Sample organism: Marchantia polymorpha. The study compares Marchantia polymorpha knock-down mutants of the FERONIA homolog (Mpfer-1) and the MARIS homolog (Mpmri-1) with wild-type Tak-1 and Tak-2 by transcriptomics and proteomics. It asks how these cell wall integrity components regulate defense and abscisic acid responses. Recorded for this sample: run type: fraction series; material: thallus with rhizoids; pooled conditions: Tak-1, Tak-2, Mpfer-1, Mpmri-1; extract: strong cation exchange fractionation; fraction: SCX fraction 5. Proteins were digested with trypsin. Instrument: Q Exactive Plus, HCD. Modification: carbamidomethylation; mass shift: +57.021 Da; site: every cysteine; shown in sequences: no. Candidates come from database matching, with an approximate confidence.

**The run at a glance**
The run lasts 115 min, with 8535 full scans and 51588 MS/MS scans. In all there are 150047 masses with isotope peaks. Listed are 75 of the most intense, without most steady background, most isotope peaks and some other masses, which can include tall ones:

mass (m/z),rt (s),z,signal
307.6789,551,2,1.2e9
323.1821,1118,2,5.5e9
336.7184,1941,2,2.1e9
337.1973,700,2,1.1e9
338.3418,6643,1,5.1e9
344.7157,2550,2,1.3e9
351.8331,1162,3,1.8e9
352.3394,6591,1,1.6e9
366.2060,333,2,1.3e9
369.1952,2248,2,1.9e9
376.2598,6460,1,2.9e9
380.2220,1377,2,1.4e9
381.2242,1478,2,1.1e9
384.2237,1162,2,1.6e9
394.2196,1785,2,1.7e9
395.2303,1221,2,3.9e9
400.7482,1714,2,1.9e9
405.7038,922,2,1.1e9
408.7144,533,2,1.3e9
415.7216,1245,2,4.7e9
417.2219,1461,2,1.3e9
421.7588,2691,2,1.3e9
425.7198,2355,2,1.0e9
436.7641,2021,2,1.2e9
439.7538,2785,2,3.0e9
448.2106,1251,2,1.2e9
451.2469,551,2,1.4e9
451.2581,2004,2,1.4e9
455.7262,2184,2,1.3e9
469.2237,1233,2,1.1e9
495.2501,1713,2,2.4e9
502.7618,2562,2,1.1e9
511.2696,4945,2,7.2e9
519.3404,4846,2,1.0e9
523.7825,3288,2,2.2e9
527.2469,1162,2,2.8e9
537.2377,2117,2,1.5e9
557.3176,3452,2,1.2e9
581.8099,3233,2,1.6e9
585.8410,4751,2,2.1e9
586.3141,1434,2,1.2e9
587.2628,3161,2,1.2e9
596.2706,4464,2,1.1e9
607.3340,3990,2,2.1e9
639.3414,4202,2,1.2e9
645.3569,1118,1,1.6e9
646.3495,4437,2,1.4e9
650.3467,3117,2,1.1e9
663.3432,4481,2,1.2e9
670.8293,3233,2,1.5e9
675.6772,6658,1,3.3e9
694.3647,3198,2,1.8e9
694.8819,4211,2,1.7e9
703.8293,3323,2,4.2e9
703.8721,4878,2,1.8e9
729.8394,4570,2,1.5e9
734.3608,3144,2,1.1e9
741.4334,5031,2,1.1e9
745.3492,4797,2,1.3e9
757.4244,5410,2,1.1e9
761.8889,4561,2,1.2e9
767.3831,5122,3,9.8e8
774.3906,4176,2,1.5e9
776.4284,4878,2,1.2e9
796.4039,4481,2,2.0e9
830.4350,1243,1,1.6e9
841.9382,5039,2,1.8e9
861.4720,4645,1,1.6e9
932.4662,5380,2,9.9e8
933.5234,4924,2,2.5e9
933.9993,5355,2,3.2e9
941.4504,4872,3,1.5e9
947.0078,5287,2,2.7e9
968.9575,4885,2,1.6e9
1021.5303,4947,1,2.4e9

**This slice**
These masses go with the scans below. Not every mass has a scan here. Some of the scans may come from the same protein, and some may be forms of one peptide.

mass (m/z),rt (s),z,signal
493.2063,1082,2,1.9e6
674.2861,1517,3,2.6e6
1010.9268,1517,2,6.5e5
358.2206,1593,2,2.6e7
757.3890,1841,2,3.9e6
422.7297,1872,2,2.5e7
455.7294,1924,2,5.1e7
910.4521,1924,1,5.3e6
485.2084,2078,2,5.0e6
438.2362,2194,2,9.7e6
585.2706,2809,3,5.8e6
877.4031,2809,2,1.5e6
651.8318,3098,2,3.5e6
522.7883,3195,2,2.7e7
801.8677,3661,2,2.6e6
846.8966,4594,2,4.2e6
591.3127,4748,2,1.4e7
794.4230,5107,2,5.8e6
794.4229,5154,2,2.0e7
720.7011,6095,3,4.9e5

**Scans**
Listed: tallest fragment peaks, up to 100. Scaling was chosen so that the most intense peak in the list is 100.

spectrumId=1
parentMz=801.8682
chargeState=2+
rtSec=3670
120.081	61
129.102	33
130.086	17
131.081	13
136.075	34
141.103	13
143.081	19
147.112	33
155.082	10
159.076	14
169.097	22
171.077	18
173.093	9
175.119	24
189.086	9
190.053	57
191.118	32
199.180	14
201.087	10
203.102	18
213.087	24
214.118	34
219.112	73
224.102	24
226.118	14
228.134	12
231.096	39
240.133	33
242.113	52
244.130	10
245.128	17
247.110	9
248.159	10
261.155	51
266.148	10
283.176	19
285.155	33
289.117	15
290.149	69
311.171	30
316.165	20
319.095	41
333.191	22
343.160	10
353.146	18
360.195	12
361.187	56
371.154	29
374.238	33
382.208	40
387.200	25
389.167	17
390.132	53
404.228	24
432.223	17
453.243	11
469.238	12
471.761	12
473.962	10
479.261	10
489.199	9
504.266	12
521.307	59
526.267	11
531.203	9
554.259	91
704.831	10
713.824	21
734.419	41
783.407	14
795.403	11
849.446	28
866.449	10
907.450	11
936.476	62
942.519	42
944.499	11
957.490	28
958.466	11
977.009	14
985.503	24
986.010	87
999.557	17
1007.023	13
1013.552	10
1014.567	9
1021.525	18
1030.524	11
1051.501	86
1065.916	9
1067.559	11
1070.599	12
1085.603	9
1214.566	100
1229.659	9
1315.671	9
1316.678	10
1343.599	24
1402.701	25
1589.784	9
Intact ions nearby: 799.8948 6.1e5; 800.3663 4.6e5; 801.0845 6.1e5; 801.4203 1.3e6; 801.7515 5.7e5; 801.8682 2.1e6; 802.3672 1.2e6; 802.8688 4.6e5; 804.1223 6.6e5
Putative peptide: ASTEYDSDGGVFLNK
Conf.: 0.99
Source protein: Uncharacterized protein (AXG93_638s1410, A0A176W6R4)
Assignments: 147.112: y1 | 261.155: y2 | 374.238: y3 | 521.307: y4 | 734.419: y7 | 849.446: y8 | 936.476: y9 | 1051.501: y10 | 1214.566: y11 | 1343.599: y12 | 159.076: b2 | 389.167: b4 | 129.102: y1-18 | 130.086: y1-17 | 244.130: y2-17 | 713.824: y13-18^2+ | 242.113: b3-18 | 371.154: b4-18 | 131.081: a2 | 214.118: internal-GGV | 361.187: internal-GGVF | 120.081: imm(F) | 136.075: imm(Y)

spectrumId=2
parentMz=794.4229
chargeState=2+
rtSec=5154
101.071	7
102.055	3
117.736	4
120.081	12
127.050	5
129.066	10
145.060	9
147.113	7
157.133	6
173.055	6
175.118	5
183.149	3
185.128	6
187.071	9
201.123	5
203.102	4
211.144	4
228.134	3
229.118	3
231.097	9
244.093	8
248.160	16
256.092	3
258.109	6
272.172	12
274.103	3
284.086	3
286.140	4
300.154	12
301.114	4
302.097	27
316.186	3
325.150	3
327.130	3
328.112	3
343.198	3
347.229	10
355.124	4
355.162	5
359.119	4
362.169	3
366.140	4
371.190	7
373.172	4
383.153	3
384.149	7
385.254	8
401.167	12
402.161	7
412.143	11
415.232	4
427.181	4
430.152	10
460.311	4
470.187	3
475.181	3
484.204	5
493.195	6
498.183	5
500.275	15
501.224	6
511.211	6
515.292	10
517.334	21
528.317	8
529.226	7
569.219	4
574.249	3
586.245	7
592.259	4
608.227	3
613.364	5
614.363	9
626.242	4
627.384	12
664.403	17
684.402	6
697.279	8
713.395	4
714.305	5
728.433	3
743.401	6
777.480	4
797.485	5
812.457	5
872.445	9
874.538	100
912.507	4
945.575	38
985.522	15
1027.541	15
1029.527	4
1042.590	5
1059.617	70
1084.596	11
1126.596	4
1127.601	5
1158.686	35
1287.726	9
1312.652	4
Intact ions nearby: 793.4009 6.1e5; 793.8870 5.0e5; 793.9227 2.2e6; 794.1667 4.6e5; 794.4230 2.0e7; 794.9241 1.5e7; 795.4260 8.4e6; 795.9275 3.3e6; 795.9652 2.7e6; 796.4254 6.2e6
Putative peptide: GAN(deam)GEVNAPLFGLVTK
Conf.: 0.98
Source protein: Uncharacterized protein (AXG93_638s1410, A0A176W6R4)
Assignments: 147.113: y1 | 248.160: y2 | 347.229: y3 | 460.311: y4 | 517.334: y5 | 664.403: y6 | 777.480: y7 | 874.538: y8 | 945.575: y9 | 1059.617: y10 | 1158.686: y11 | 1287.726: y12 | 129.066: b2 | 244.093: b3 | 301.114: b4 | 430.152: b5 | 529.226: b6 | 714.305: b8 | 1042.590: y10-17 | 284.086: b4-17 | 412.143: b5-18 | 511.211: b6-18 | 626.242: b7-17 | 697.279: b8-17 | 101.071: a2 | 402.161: a5 | 145.060: internal-N(deam)G-28 | 173.055: internal-N(deam)G | 183.149: internal-PL-28 | 187.071: internal-AN(deam) | 201.123: internal-VT | 211.144: internal-PL | 229.118: internal-EV | 286.140: internal-GEV | 302.097: internal-N(deam)GE | 401.167: internal-N(deam)GEV | 415.232: internal-PLFG | 528.317: internal-PLFGL | 627.384: internal-PLFGLV | 102.055: imm(E) | 120.081: imm(F)

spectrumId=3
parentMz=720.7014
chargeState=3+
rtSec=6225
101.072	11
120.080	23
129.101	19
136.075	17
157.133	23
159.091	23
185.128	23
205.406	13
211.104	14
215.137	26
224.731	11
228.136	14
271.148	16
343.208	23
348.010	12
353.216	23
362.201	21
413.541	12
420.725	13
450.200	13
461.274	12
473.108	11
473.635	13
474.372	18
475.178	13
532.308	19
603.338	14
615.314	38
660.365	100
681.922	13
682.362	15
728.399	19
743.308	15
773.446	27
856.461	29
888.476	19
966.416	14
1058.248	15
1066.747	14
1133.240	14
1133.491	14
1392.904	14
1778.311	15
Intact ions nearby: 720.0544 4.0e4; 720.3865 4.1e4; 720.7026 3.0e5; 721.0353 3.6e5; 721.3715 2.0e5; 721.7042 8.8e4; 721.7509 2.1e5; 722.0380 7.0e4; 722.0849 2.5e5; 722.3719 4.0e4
Putative peptide: no peptide assigned

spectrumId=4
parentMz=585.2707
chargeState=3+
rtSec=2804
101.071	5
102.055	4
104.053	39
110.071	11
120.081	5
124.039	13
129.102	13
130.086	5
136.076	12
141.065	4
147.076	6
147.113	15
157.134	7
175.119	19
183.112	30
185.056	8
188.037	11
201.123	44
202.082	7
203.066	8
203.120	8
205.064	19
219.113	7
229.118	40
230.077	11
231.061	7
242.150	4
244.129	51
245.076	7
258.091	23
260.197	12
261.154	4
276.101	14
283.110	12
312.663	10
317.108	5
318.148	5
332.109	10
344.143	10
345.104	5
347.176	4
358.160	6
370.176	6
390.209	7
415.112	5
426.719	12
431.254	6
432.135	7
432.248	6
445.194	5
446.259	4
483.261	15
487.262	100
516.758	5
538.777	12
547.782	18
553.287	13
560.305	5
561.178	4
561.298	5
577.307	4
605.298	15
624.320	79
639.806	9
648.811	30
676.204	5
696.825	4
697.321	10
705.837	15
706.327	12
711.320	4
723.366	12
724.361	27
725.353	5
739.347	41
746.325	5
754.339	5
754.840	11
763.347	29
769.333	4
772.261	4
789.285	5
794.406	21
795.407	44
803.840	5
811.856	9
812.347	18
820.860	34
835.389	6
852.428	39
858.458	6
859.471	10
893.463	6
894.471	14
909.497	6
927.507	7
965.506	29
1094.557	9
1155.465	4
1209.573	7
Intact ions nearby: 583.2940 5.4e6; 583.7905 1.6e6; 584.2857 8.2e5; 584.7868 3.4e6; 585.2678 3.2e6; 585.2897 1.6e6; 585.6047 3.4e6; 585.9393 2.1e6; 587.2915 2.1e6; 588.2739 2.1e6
Putative peptide: LDDNSDELLDHPSQR
Conf.: 0.99
Source protein: Myb-like domain-containing protein (AXG93_1163s1120, A0A176VWE5)
Assignments: 175.119: y1 | 390.209: y3 | 487.262: y4 | 624.320: y5 | 312.663: y5^2+ | 739.347: y6 | 370.176: y6^2+ | 852.428: y7 | 426.719: y7^2+ | 965.506: y8 | 483.261: y8^2+ | 1094.557: y9 | 547.782: y9^2+ | 1209.573: y10 | 605.298: y10^2+ | 648.811: y11^2+ | 705.837: y12^2+ | 763.347: y13^2+ | 820.860: y14^2+ | 229.118: b2 | 344.143: b3 | 789.285: b7 | 538.777: y9-18^2+ | 639.806: y11-18^2+ | 696.825: y12-18^2+ | 697.321: y12-17^2+ | 754.339: y13-18^2+ | 754.840: y13-17^2+ | 811.856: y14-18^2+ | 812.347: y14-17^2+ | 772.261: b7-17 | 201.123: a2 | 185.056: internal-SD-18 | 202.082: internal-NS | 203.066: internal-SD | 230.077: internal-DN | 231.061: internal-DD | 245.076: internal-DE | 317.108: internal-DNS | 332.109: internal-SDE | 345.104: internal-DDN | 358.160: internal-DEL | 432.135: internal-DDNS | 445.194: internal-SDEL | 101.071: imm(Q) | 102.055: imm(E) | 110.071: imm(H)

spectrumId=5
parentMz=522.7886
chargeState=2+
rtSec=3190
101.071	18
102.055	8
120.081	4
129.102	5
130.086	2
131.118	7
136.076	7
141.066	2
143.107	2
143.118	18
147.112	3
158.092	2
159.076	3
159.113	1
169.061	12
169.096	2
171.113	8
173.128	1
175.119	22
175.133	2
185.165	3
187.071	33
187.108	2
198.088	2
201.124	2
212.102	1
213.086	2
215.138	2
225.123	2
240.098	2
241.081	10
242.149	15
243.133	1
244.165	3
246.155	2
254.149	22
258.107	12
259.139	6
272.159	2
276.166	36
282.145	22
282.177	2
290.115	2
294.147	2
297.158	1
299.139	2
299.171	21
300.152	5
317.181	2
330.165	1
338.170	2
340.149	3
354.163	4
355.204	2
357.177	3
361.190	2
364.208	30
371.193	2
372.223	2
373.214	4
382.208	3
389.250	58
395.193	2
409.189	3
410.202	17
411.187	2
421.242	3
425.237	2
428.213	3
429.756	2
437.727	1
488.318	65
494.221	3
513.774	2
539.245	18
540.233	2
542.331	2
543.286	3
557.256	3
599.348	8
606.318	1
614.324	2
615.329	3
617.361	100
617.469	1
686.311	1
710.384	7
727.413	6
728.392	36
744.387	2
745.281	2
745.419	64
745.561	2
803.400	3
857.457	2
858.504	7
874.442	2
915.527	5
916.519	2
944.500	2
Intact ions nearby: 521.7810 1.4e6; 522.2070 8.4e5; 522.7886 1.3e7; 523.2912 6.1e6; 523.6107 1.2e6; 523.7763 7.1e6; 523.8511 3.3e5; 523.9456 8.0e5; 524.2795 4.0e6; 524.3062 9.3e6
Putative peptide: EGLQEVITR
Conf.: 0.99
Source protein: Prefoldin subunit 2 (AXG93_2153s1030, A0A176WHI8)
Assignments: 175.119: y1 | 276.166: y2 | 389.250: y3 | 488.318: y4 | 617.361: y5 | 745.419: y6 | 373.214: y6^2+ | 858.504: y7 | 429.756: y7^2+ | 915.527: y8 | 187.071: b2 | 300.152: b3 | 428.213: b4 | 557.256: b5 | 158.092: y1-17 | 259.139: y2-17 | 372.223: y3-17 | 599.348: y5-18 | 727.413: y6-18 | 728.392: y6-17 | 364.208: y6-18^2+ | 421.242: y7-17^2+ | 169.061: b2-18 | 282.145: b3-18 | 410.202: b4-18 | 411.187: b4-17 | 539.245: b5-18 | 540.233: b5-17 | 102.055: a1 | 159.076: a2 | 272.159: a3 | 143.118: internal-GL-28 | 171.113: internal-GL | 215.138: internal-IT | 240.098: internal-QE-18 | 242.149: internal-LQ | 258.107: internal-QE | 299.171: internal-GLQ | 357.177: internal-QEV | 371.193: internal-LQE | 101.071: imm(Q)

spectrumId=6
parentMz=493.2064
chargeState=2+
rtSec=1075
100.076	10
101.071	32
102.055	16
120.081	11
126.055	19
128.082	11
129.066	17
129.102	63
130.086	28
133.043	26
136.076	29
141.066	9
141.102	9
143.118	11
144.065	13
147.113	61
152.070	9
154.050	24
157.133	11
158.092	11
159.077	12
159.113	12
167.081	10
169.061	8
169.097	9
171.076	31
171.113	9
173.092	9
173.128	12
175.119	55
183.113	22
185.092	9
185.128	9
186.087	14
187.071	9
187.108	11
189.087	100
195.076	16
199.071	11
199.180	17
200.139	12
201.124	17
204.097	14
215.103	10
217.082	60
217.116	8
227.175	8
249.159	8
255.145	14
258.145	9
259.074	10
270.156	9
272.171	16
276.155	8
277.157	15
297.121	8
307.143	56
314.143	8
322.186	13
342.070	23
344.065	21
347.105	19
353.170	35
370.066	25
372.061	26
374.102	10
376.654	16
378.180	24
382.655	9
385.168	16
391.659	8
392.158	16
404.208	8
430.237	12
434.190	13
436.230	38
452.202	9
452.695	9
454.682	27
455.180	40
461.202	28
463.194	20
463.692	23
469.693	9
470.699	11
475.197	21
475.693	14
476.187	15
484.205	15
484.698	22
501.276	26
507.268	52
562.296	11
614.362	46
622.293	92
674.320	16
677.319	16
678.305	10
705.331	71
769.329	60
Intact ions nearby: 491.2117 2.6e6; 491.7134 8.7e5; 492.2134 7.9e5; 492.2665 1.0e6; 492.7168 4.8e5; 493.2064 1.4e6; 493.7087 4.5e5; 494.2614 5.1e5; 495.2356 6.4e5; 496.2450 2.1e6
Putative peptide: SEM(ox)DANFR
Conf.: 0.99
Source protein: Myb-like domain-containing protein (AXG93_1163s1120, A0A176VWE5)
Assignments: 175.119: y1 | 322.186: y2 | 436.230: y3 | 507.268: y4 | 622.293: y5 | 769.329: y6 | 385.168: y6^2+ | 217.082: b2 | 158.092: y1-17 | 705.331: y6-64 | 353.170: y6-64^2+ | 376.654: y6-17^2+ | 199.071: b2-18 | 189.087: a2 | 484.205: parent-18^2+ | 102.055: imm(E) | 120.081: imm(F)

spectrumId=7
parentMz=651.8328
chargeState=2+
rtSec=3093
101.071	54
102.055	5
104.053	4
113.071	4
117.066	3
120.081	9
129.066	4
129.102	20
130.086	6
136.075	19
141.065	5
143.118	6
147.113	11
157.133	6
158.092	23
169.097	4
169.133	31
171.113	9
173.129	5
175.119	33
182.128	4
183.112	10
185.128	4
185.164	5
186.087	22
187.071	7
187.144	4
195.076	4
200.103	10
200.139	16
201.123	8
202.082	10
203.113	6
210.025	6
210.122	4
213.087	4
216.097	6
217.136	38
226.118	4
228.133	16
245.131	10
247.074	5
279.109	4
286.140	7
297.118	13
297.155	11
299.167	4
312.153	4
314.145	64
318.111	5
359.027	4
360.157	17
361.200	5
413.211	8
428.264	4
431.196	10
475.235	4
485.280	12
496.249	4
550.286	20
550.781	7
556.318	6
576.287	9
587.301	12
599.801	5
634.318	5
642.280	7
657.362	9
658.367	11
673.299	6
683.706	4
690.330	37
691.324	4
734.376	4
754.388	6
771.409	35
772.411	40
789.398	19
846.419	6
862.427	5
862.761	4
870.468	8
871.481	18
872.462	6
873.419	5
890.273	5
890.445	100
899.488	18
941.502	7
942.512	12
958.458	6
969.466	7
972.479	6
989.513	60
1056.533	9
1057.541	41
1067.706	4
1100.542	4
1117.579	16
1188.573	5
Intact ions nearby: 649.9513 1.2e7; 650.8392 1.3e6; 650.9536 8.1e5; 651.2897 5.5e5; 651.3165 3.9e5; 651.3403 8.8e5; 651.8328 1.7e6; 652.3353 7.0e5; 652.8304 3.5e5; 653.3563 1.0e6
Putative peptide: NAQVTVNTNWR
Conf.: 0.99
Source protein: Uncharacterized protein (AXG93_638s1410, A0A176W6R4)
Assignments: 175.119: y1 | 361.200: y2 | 475.235: y3 | 576.287: y4 | 690.330: y5 | 789.398: y6 | 890.445: y7 | 989.513: y8 | 1117.579: y9 | 186.087: b2 | 314.145: b3 | 413.211: b4 | 673.299: y5-17 | 873.419: y7-17 | 972.479: y8-17 | 1100.542: y9-17 | 550.286: y9-18^2+ | 550.781: y9-17^2+ | 297.118: b3-17 | 496.249: b5-18 | 158.092: a2 | 101.071: imm(Q)

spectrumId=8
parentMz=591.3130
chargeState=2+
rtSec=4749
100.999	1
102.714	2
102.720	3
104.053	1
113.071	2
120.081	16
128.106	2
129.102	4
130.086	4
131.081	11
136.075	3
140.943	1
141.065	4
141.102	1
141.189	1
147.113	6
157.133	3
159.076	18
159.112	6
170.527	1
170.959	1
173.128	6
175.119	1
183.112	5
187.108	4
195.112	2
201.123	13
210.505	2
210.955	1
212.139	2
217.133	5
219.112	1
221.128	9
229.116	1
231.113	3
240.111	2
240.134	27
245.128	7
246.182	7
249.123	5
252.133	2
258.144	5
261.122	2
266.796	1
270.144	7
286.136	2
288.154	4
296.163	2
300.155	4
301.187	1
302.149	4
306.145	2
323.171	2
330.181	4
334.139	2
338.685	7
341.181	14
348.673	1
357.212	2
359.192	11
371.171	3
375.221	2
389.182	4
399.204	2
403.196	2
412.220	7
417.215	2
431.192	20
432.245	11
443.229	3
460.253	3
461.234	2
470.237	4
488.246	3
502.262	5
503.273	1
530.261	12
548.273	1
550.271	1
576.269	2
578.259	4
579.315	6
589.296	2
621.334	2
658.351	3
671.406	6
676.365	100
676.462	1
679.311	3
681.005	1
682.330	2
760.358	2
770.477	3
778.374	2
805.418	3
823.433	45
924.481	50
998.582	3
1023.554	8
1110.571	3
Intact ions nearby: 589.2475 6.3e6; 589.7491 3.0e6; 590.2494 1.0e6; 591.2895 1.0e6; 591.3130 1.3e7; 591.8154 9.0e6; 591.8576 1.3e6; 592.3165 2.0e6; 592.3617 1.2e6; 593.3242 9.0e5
Putative peptide: ASVTFPFGEVK
Conf.: 0.99
Source protein: Uncharacterized protein (AXG93_638s1410, A0A176W6R4)
Assignments: 147.113: y1 | 246.182: y2 | 375.221: y3 | 432.245: y4 | 579.315: y5 | 676.365: y6 | 338.685: y6^2+ | 823.433: y7 | 412.220: y7^2+ | 924.481: y8 | 1023.554: y9 | 1110.571: y10 | 159.076: b2 | 258.144: b3 | 359.192: b4 | 129.102: y1-18 | 130.086: y1-17 | 357.212: y3-18 | 658.351: y6-18 | 805.418: y7-18 | 503.273: y9-18^2+ | 141.065: b2-18 | 240.134: b3-18 | 341.181: b4-18 | 488.246: b5-18 | 131.081: a2 | 159.112: internal-SV-28 | 173.128: internal-VT-28 | 183.112: internal-VT-18 | 187.108: internal-SV | 201.123: internal-VT | 217.133: internal-FP-28 | 221.128: internal-TF-28 | 229.116: internal-EV | 231.113: internal-TF-18 | 245.128: internal-FP | 249.123: internal-TF | 270.144: internal-SVT-18 | 288.154: internal-SVT | 302.149: internal-PFG | 334.139: internal-FGE | 431.192: internal-PFGE | 530.261: internal-PFGEV | 120.081: imm(F)
Looks chimeric with: LADLVGVTLGPK (2+, m/z 591.86): 300.155: b3 | 301.187: y3 | 671.406: y7 | 770.477: y8 | 998.582: y10

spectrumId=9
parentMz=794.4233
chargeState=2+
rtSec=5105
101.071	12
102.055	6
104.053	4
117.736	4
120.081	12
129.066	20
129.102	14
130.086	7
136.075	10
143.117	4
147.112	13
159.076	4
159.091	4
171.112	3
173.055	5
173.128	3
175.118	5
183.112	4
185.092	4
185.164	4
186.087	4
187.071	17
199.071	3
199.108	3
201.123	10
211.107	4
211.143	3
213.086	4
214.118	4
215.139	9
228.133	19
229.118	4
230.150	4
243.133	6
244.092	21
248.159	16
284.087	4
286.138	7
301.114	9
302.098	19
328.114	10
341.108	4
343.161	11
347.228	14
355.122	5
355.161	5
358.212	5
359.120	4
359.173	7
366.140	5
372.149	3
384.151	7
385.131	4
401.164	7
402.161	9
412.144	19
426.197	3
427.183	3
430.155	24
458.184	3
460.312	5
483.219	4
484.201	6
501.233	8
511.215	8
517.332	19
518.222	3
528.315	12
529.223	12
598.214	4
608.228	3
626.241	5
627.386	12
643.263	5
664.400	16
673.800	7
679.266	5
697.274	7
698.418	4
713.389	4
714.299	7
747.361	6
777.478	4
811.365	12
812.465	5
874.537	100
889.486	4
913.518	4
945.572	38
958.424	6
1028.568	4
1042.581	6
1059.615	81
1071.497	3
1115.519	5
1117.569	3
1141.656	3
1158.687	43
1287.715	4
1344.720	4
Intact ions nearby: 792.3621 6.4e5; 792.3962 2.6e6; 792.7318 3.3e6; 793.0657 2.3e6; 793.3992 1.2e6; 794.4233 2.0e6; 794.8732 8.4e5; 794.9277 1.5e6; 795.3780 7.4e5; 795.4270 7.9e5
Same precursor as scan 2. Recurring here: that scan's y5, y6, y7, y8, y9, y10, y11 and y12.
Putative peptide: GAN(deam)GEVNAPLFGLVTK
Conf.: 0.98
Source protein: Uncharacterized protein (AXG93_638s1410, A0A176W6R4)
Assignments: 147.112: y1 | 248.159: y2 | 347.228: y3 | 460.312: y4 | 517.332: y5 | 664.400: y6 | 777.478: y7 | 874.537: y8 | 945.572: y9 | 1059.615: y10 | 1158.687: y11 | 1287.715: y12 | 129.066: b2 | 244.092: b3 | 301.114: b4 | 430.155: b5 | 529.223: b6 | 643.263: b7 | 714.299: b8 | 1071.497: b11 | 129.102: y1-18 | 130.086: y1-17 | 230.150: y2-18 | 1042.581: y10-17 | 1141.656: y11-17 | 284.087: b4-17 | 412.144: b5-18 | 511.215: b6-18 | 626.241: b7-17 | 697.274: b8-17 | 101.071: a2 | 402.161: a5 | 143.117: internal-GL-28 | 159.076: internal-AN(deam)-28 | 171.112: internal-GL | 173.055: internal-N(deam)G | 173.128: internal-VT-28 | 183.112: internal-VT-18 | 186.087: internal-NA | 187.071: internal-AN(deam) | 201.123: internal-VT | 211.107: internal-EV-18 | 211.143: internal-PL | 214.118: internal-VN | 229.118: internal-EV | 286.138: internal-GEV | 302.098: internal-N(deam)GE | 343.161: internal-EVN | 358.212: internal-PLF | 401.164: internal-N(deam)GEV | 528.315: internal-PLFGL | 627.386: internal-PLFGLV | 102.055: imm(E) | 120.081: imm(F)

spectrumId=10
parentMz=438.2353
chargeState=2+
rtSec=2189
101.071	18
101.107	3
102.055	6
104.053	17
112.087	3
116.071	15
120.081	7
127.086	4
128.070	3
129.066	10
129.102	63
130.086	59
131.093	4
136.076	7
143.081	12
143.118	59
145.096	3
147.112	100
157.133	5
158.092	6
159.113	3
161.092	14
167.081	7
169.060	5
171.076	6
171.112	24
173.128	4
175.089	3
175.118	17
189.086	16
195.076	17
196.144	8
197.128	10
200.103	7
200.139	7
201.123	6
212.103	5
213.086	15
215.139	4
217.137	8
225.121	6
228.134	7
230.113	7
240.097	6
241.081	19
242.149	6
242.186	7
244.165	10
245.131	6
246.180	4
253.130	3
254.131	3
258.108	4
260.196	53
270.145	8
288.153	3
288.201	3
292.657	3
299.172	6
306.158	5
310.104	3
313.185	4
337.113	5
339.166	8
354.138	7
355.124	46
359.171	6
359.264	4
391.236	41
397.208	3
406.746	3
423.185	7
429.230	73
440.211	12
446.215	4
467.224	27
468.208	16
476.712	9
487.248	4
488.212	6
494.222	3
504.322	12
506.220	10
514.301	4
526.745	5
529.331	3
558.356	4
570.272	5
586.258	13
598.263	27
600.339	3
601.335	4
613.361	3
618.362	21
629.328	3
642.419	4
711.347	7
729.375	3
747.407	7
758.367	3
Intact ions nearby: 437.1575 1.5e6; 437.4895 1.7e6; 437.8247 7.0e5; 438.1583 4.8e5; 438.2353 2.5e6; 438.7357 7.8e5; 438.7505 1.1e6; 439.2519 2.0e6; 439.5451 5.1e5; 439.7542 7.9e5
Putative peptide: QENLMLK
Conf.: 0.99
Source protein: Uncharacterized protein (AXG93_638s1410, A0A176W6R4)
Assignments: 147.112: y1 | 260.196: y2 | 391.236: y3 | 504.322: y4 | 618.362: y5 | 747.407: y6 | 258.108: b2 | 129.102: y1-18 | 130.086: y1-17 | 242.186: y2-18 | 601.335: y5-17 | 240.097: b2-18 | 241.081: b2-17 | 354.138: b3-18 | 355.124: b3-17 | 467.224: b4-18 | 468.208: b4-17 | 598.263: b5-18 | 711.347: b6-18 | 101.071: a1 | 230.113: a2 | 429.230: parent-18^2+ | 200.139: internal-NL-28 | 217.137: internal-LM-28 | 228.134: internal-NL | 245.131: internal-LM | 359.171: internal-NLM | 488.212: internal-ENLM | 101.107: imm(K) | 102.055: imm(E) | 104.053: imm(M)

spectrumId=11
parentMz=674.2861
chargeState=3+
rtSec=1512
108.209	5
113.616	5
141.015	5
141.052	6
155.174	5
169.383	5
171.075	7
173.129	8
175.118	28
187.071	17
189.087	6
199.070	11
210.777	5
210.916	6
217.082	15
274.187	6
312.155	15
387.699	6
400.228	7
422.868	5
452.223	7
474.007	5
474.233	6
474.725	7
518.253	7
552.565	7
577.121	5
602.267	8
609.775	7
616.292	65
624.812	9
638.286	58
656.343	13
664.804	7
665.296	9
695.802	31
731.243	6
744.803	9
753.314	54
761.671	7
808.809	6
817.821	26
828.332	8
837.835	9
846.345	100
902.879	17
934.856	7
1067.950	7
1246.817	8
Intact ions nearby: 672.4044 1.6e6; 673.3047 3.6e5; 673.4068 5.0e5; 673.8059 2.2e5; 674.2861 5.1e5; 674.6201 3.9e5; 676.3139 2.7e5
Putative peptide: ESLGEDDGGEEEGRGTGGNR
Conf.: 0.99
Source protein: Myb-like domain-containing protein (AXG93_1163s1120, A0A176VWE5)
Assignments: 175.118: y1 | 387.699: y8^2+ | 452.223: y9^2+ | 609.775: y12^2+ | 638.286: y13^2+ | 695.802: y14^2+ | 753.314: y15^2+ | 817.821: y16^2+ | 846.345: y17^2+ | 902.879: y18^2+ | 217.082: b2 | 744.803: y15-17^2+ | 837.835: y17-17^2+ | 199.070: b2-18 | 312.155: b3-18 | 189.087: a2 | 187.071: internal-GE

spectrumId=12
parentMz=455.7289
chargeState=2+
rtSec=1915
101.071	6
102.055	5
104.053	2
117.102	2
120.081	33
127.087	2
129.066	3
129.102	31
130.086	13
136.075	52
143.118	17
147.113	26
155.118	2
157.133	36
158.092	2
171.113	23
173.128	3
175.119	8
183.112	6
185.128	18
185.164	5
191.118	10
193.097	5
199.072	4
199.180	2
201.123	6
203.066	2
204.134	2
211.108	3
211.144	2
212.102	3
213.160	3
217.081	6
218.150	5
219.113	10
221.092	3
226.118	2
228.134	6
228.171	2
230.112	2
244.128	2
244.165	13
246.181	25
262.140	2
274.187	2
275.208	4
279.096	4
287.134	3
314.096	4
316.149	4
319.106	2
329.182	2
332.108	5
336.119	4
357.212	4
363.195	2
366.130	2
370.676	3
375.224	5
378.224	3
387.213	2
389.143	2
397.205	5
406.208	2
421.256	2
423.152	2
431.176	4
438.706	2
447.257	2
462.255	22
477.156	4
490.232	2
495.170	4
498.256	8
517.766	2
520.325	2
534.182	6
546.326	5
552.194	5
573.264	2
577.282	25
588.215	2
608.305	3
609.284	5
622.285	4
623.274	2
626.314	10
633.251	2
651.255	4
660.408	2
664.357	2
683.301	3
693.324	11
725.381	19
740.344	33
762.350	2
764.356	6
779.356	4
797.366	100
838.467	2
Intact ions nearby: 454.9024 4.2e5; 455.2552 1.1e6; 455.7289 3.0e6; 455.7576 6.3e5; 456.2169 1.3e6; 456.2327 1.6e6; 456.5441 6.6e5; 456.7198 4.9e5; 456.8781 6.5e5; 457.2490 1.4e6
Putative peptide: LGYDSEVK
Conf.: 0.99
Source protein: Uncharacterized protein (AXG93_638s1410, A0A176W6R4)
Assignments: 147.113: y1 | 246.181: y2 | 375.224: y3 | 462.255: y4 | 577.282: y5 | 740.344: y6 | 370.676: y6^2+ | 797.366: y7 | 171.113: b2 | 129.102: y1-18 | 130.086: y1-17 | 228.171: y2-18 | 357.212: y3-18 | 779.356: y7-18 | 143.118: a2 | 193.097: internal-GY-28 | 199.072: internal-SE-18 | 203.066: internal-DS | 217.081: internal-SE | 221.092: internal-GY | 279.096: internal-YD | 314.096: internal-DSE-18 | 316.149: internal-SEV | 332.108: internal-DSE | 336.119: internal-GYD | 366.130: internal-YDS | 423.152: internal-GYDS | 431.176: internal-DSEV | 495.170: internal-YDSE | 102.055: imm(E) | 136.075: imm(Y)

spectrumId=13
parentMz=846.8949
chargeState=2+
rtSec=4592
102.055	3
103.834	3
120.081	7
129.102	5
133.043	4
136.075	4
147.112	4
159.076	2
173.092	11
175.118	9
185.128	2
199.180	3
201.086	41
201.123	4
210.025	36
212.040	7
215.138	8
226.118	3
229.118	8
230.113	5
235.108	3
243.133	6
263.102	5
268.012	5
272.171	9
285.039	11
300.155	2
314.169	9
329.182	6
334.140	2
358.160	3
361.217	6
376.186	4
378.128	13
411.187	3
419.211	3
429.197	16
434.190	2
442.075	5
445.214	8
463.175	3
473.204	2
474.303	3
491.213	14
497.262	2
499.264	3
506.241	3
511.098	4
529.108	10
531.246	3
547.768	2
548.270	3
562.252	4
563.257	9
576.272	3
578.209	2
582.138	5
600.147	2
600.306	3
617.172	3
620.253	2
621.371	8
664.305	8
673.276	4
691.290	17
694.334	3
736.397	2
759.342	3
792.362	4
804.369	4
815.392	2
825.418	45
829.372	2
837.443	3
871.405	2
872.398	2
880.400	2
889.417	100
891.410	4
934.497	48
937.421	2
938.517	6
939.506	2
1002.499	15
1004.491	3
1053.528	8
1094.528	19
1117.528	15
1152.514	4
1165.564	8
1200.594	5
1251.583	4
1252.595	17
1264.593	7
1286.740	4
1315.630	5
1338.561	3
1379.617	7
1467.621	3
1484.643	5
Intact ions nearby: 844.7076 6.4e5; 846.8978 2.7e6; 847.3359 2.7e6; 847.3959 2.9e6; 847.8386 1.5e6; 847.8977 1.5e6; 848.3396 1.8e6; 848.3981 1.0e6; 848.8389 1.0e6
Putative peptide: AEIDFDLPQTGSM(ox)PR
Conf.: 0.99
Source protein: Uncharacterized protein (AXG93_638s1410, A0A176W6R4)
Assignments: 175.118: y1 | 272.171: y2 | 419.211: y3 | 506.241: y4 | 563.257: y5 | 664.305: y6 | 792.362: y7 | 889.417: y8 | 445.214: y8^2+ | 1002.499: y9 | 1117.528: y10 | 1264.593: y11 | 1379.617: y12 | 201.086: b2 | 314.169: b3 | 429.197: b4 | 576.272: b5 | 691.290: b6 | 804.369: b7 | 499.264: y5-64 | 600.306: y6-64 | 825.418: y8-64 | 871.405: y8-18 | 872.398: y8-17 | 1053.528: y10-64 | 1200.594: y11-64 | 1315.630: y12-64 | 411.187: b4-18 | 673.276: b6-18 | 173.092: a2 | 548.270: a5 | 201.123: internal-ID-28 | 215.138: internal-EI-28 | 226.118: internal-PQ | 229.118: internal-ID | 235.108: internal-DF-28 | 243.133: internal-EI | 263.102: internal-DF | 358.160: internal-EID | 376.186: internal-IDF | 378.128: internal-DFD | 491.213: internal-IDFD | 102.055: imm(E) | 120.081: imm(F)
Looks chimeric with: SAAVIVDVGGEPGYAMR (2+, m/z 846.43): 159.076: b2 | 230.113: b3 | 329.182: b4 | 694.334: y6 | 880.400: y8 | 937.421: y9

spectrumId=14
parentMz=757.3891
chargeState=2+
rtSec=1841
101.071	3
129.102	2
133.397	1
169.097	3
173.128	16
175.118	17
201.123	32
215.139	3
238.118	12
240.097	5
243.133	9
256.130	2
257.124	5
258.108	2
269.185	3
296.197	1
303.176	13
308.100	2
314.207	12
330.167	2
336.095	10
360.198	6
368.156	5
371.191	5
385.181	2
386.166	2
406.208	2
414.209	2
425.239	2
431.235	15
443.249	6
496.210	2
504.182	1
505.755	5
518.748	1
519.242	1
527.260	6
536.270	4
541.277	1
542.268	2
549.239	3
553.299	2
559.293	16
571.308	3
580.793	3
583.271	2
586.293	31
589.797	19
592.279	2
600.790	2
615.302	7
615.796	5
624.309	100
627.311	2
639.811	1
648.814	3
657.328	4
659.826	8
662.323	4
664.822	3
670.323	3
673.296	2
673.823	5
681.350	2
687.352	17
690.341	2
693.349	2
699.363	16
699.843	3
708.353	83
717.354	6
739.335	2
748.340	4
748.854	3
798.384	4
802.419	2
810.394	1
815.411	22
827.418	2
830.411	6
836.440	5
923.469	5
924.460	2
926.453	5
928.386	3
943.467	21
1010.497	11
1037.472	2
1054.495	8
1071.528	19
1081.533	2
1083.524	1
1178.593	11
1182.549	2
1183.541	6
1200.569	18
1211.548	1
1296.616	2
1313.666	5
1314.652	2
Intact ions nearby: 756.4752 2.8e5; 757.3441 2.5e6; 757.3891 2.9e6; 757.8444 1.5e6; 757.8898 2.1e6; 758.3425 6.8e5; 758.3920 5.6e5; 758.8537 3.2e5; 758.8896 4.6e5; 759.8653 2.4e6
Putative peptide: SLLEQQQQQQQR
Conf.: 0.99
Source protein: Myb-like domain-containing protein (AXG93_1163s1120, A0A176VWE5)
Assignments: 175.118: y1 | 303.176: y2 | 431.235: y3 | 559.293: y4 | 687.352: y5 | 815.411: y6 | 943.467: y7 | 1071.528: y8 | 536.270: y8^2+ | 1200.569: y9 | 600.790: y9^2+ | 1313.666: y10 | 657.328: y10^2+ | 201.123: b2 | 314.207: b3 | 443.249: b4 | 571.308: b5 | 699.363: b6 | 827.418: b7 | 414.209: y3-17 | 542.268: y4-17 | 670.323: y5-17 | 798.384: y6-17 | 1054.495: y8-17 | 1182.549: y9-18 | 1183.541: y9-17 | 592.279: y9-17^2+ | 1296.616: y10-17 | 648.814: y10-17^2+ | 296.197: b3-18 | 425.239: b4-18 | 553.299: b5-18 | 681.350: b6-18 | 810.394: b7-17 | 173.128: a2 | 215.139: internal-LE-28 | 240.097: internal-EQ-18 | 243.133: internal-LE | 257.124: internal-QQ | 258.108: internal-EQ | 368.156: internal-EQQ-18 | 371.191: internal-LEQ | 385.181: internal-QQQ | 386.166: internal-EQQ | 101.071: imm(Q)

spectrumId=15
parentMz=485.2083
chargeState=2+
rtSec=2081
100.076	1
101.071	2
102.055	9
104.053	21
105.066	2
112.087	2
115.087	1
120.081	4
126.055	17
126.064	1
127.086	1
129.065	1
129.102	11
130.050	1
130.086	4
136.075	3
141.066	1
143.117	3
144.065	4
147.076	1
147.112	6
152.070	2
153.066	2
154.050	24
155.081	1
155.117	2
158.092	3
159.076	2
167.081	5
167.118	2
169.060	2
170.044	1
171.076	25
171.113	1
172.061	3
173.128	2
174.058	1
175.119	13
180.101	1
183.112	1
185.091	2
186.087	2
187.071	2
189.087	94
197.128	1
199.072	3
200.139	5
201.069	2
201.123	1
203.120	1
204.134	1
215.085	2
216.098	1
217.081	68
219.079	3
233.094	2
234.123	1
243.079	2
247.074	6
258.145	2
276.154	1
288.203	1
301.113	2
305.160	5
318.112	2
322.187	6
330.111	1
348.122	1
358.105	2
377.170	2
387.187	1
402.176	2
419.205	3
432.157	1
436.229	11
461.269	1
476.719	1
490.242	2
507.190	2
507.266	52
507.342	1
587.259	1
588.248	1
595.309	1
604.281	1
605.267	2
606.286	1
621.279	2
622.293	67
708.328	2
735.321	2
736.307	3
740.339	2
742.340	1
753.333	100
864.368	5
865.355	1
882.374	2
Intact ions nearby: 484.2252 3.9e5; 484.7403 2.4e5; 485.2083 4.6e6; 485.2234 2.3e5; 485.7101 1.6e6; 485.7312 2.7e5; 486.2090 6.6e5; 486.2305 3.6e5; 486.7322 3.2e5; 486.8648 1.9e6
Against scan 6, this peptide measures about 16.00 Da lighter. Shared peaks include scan 6's b2, y1, y2, y3, y4 and y5. Moved by the same mass, divided by the ion's charge: scan 6's y6 to 753.333, y6^2+ to 377.170.
Putative peptide: SEMDANFR
Conf.: 0.99
Source protein: Myb-like domain-containing protein (AXG93_1163s1120, A0A176VWE5)
Assignments: 175.119: y1 | 322.187: y2 | 436.229: y3 | 507.266: y4 | 622.293: y5 | 753.333: y6 | 377.170: y6^2+ | 882.374: y7 | 217.081: b2 | 348.122: b3 | 158.092: y1-17 | 305.160: y2-17 | 419.205: y3-17 | 490.242: y4-17 | 604.281: y5-18 | 605.267: y5-17 | 735.321: y6-18 | 736.307: y6-17 | 864.368: y7-18 | 865.355: y7-17 | 199.072: b2-18 | 330.111: b3-18 | 189.087: a2 | 159.076: internal-DA-28 | 186.087: internal-AN | 187.071: internal-DA | 219.079: internal-MD-28 | 247.074: internal-MD | 301.113: internal-DAN | 318.112: internal-MDA | 102.055: imm(E) | 104.053: imm(M) | 112.087: imm(R-17) | 120.081: imm(F)

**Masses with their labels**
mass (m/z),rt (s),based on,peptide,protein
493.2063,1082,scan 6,SEM(ox)DANFR,Myb-like domain-containing protein (A0A176VWE5)
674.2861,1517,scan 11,ESLGEDDGGEEEGRGTGGNR,Myb-like domain-containing protein (A0A176VWE5)
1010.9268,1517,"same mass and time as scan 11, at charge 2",ESLGEDDGGEEEGRGTGGNR,Myb-like domain-containing protein (A0A176VWE5)
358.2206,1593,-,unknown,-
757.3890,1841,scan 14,SLLEQQQQQQQR,Myb-like domain-containing protein (A0A176VWE5)
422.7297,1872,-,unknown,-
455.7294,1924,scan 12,LGYDSEVK,Uncharacterized protein (A0A176W6R4)
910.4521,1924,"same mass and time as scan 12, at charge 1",LGYDSEVK,Uncharacterized protein (A0A176W6R4)
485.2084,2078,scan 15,SEMDANFR,Myb-like domain-containing protein (A0A176VWE5)
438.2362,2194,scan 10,QENLMLK,Uncharacterized protein (A0A176W6R4)
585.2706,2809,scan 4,LDDNSDELLDHPSQR,Myb-like domain-containing protein (A0A176VWE5)
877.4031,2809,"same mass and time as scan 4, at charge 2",LDDNSDELLDHPSQR,Myb-like domain-containing protein (A0A176VWE5)
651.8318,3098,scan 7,NAQVTVNTNWR,Uncharacterized protein (A0A176W6R4)
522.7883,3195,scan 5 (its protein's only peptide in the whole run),EGLQEVITR,Prefoldin subunit 2 (A0A176WHI8) (rests on one peptide)
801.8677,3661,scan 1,ASTEYDSDGGVFLNK,Uncharacterized protein (A0A176W6R4)
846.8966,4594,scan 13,AEIDFDLPQTGSM(ox)PR,Uncharacterized protein (A0A176W6R4)
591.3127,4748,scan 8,ASVTFPFGEVK,Uncharacterized protein (A0A176W6R4)
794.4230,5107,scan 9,GAN(deam)GEVNAPLFGLVTK,Uncharacterized protein (A0A176W6R4)
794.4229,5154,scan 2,GAN(deam)GEVNAPLFGLVTK,Uncharacterized protein (A0A176W6R4)
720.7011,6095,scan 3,unknown,-

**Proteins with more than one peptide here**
- Scans 1, 2, 7, 8, 9, 10, 12 and 13: 7 peptides of Uncharacterized protein (AXG93_638s1410, A0A176W6R4). These scans cover residues 62-76, 95-110, 122-132, 162-187, 225-231 and 293-300 of its 350 residues.
- Scans 4, 6, 11, 14 and 15: 4 peptides of Myb-like domain-containing protein (AXG93_1163s1120, A0A176VWE5). These scans cover residues 151-170, 184-191, 578-592 and 705-716 of its 781 residues.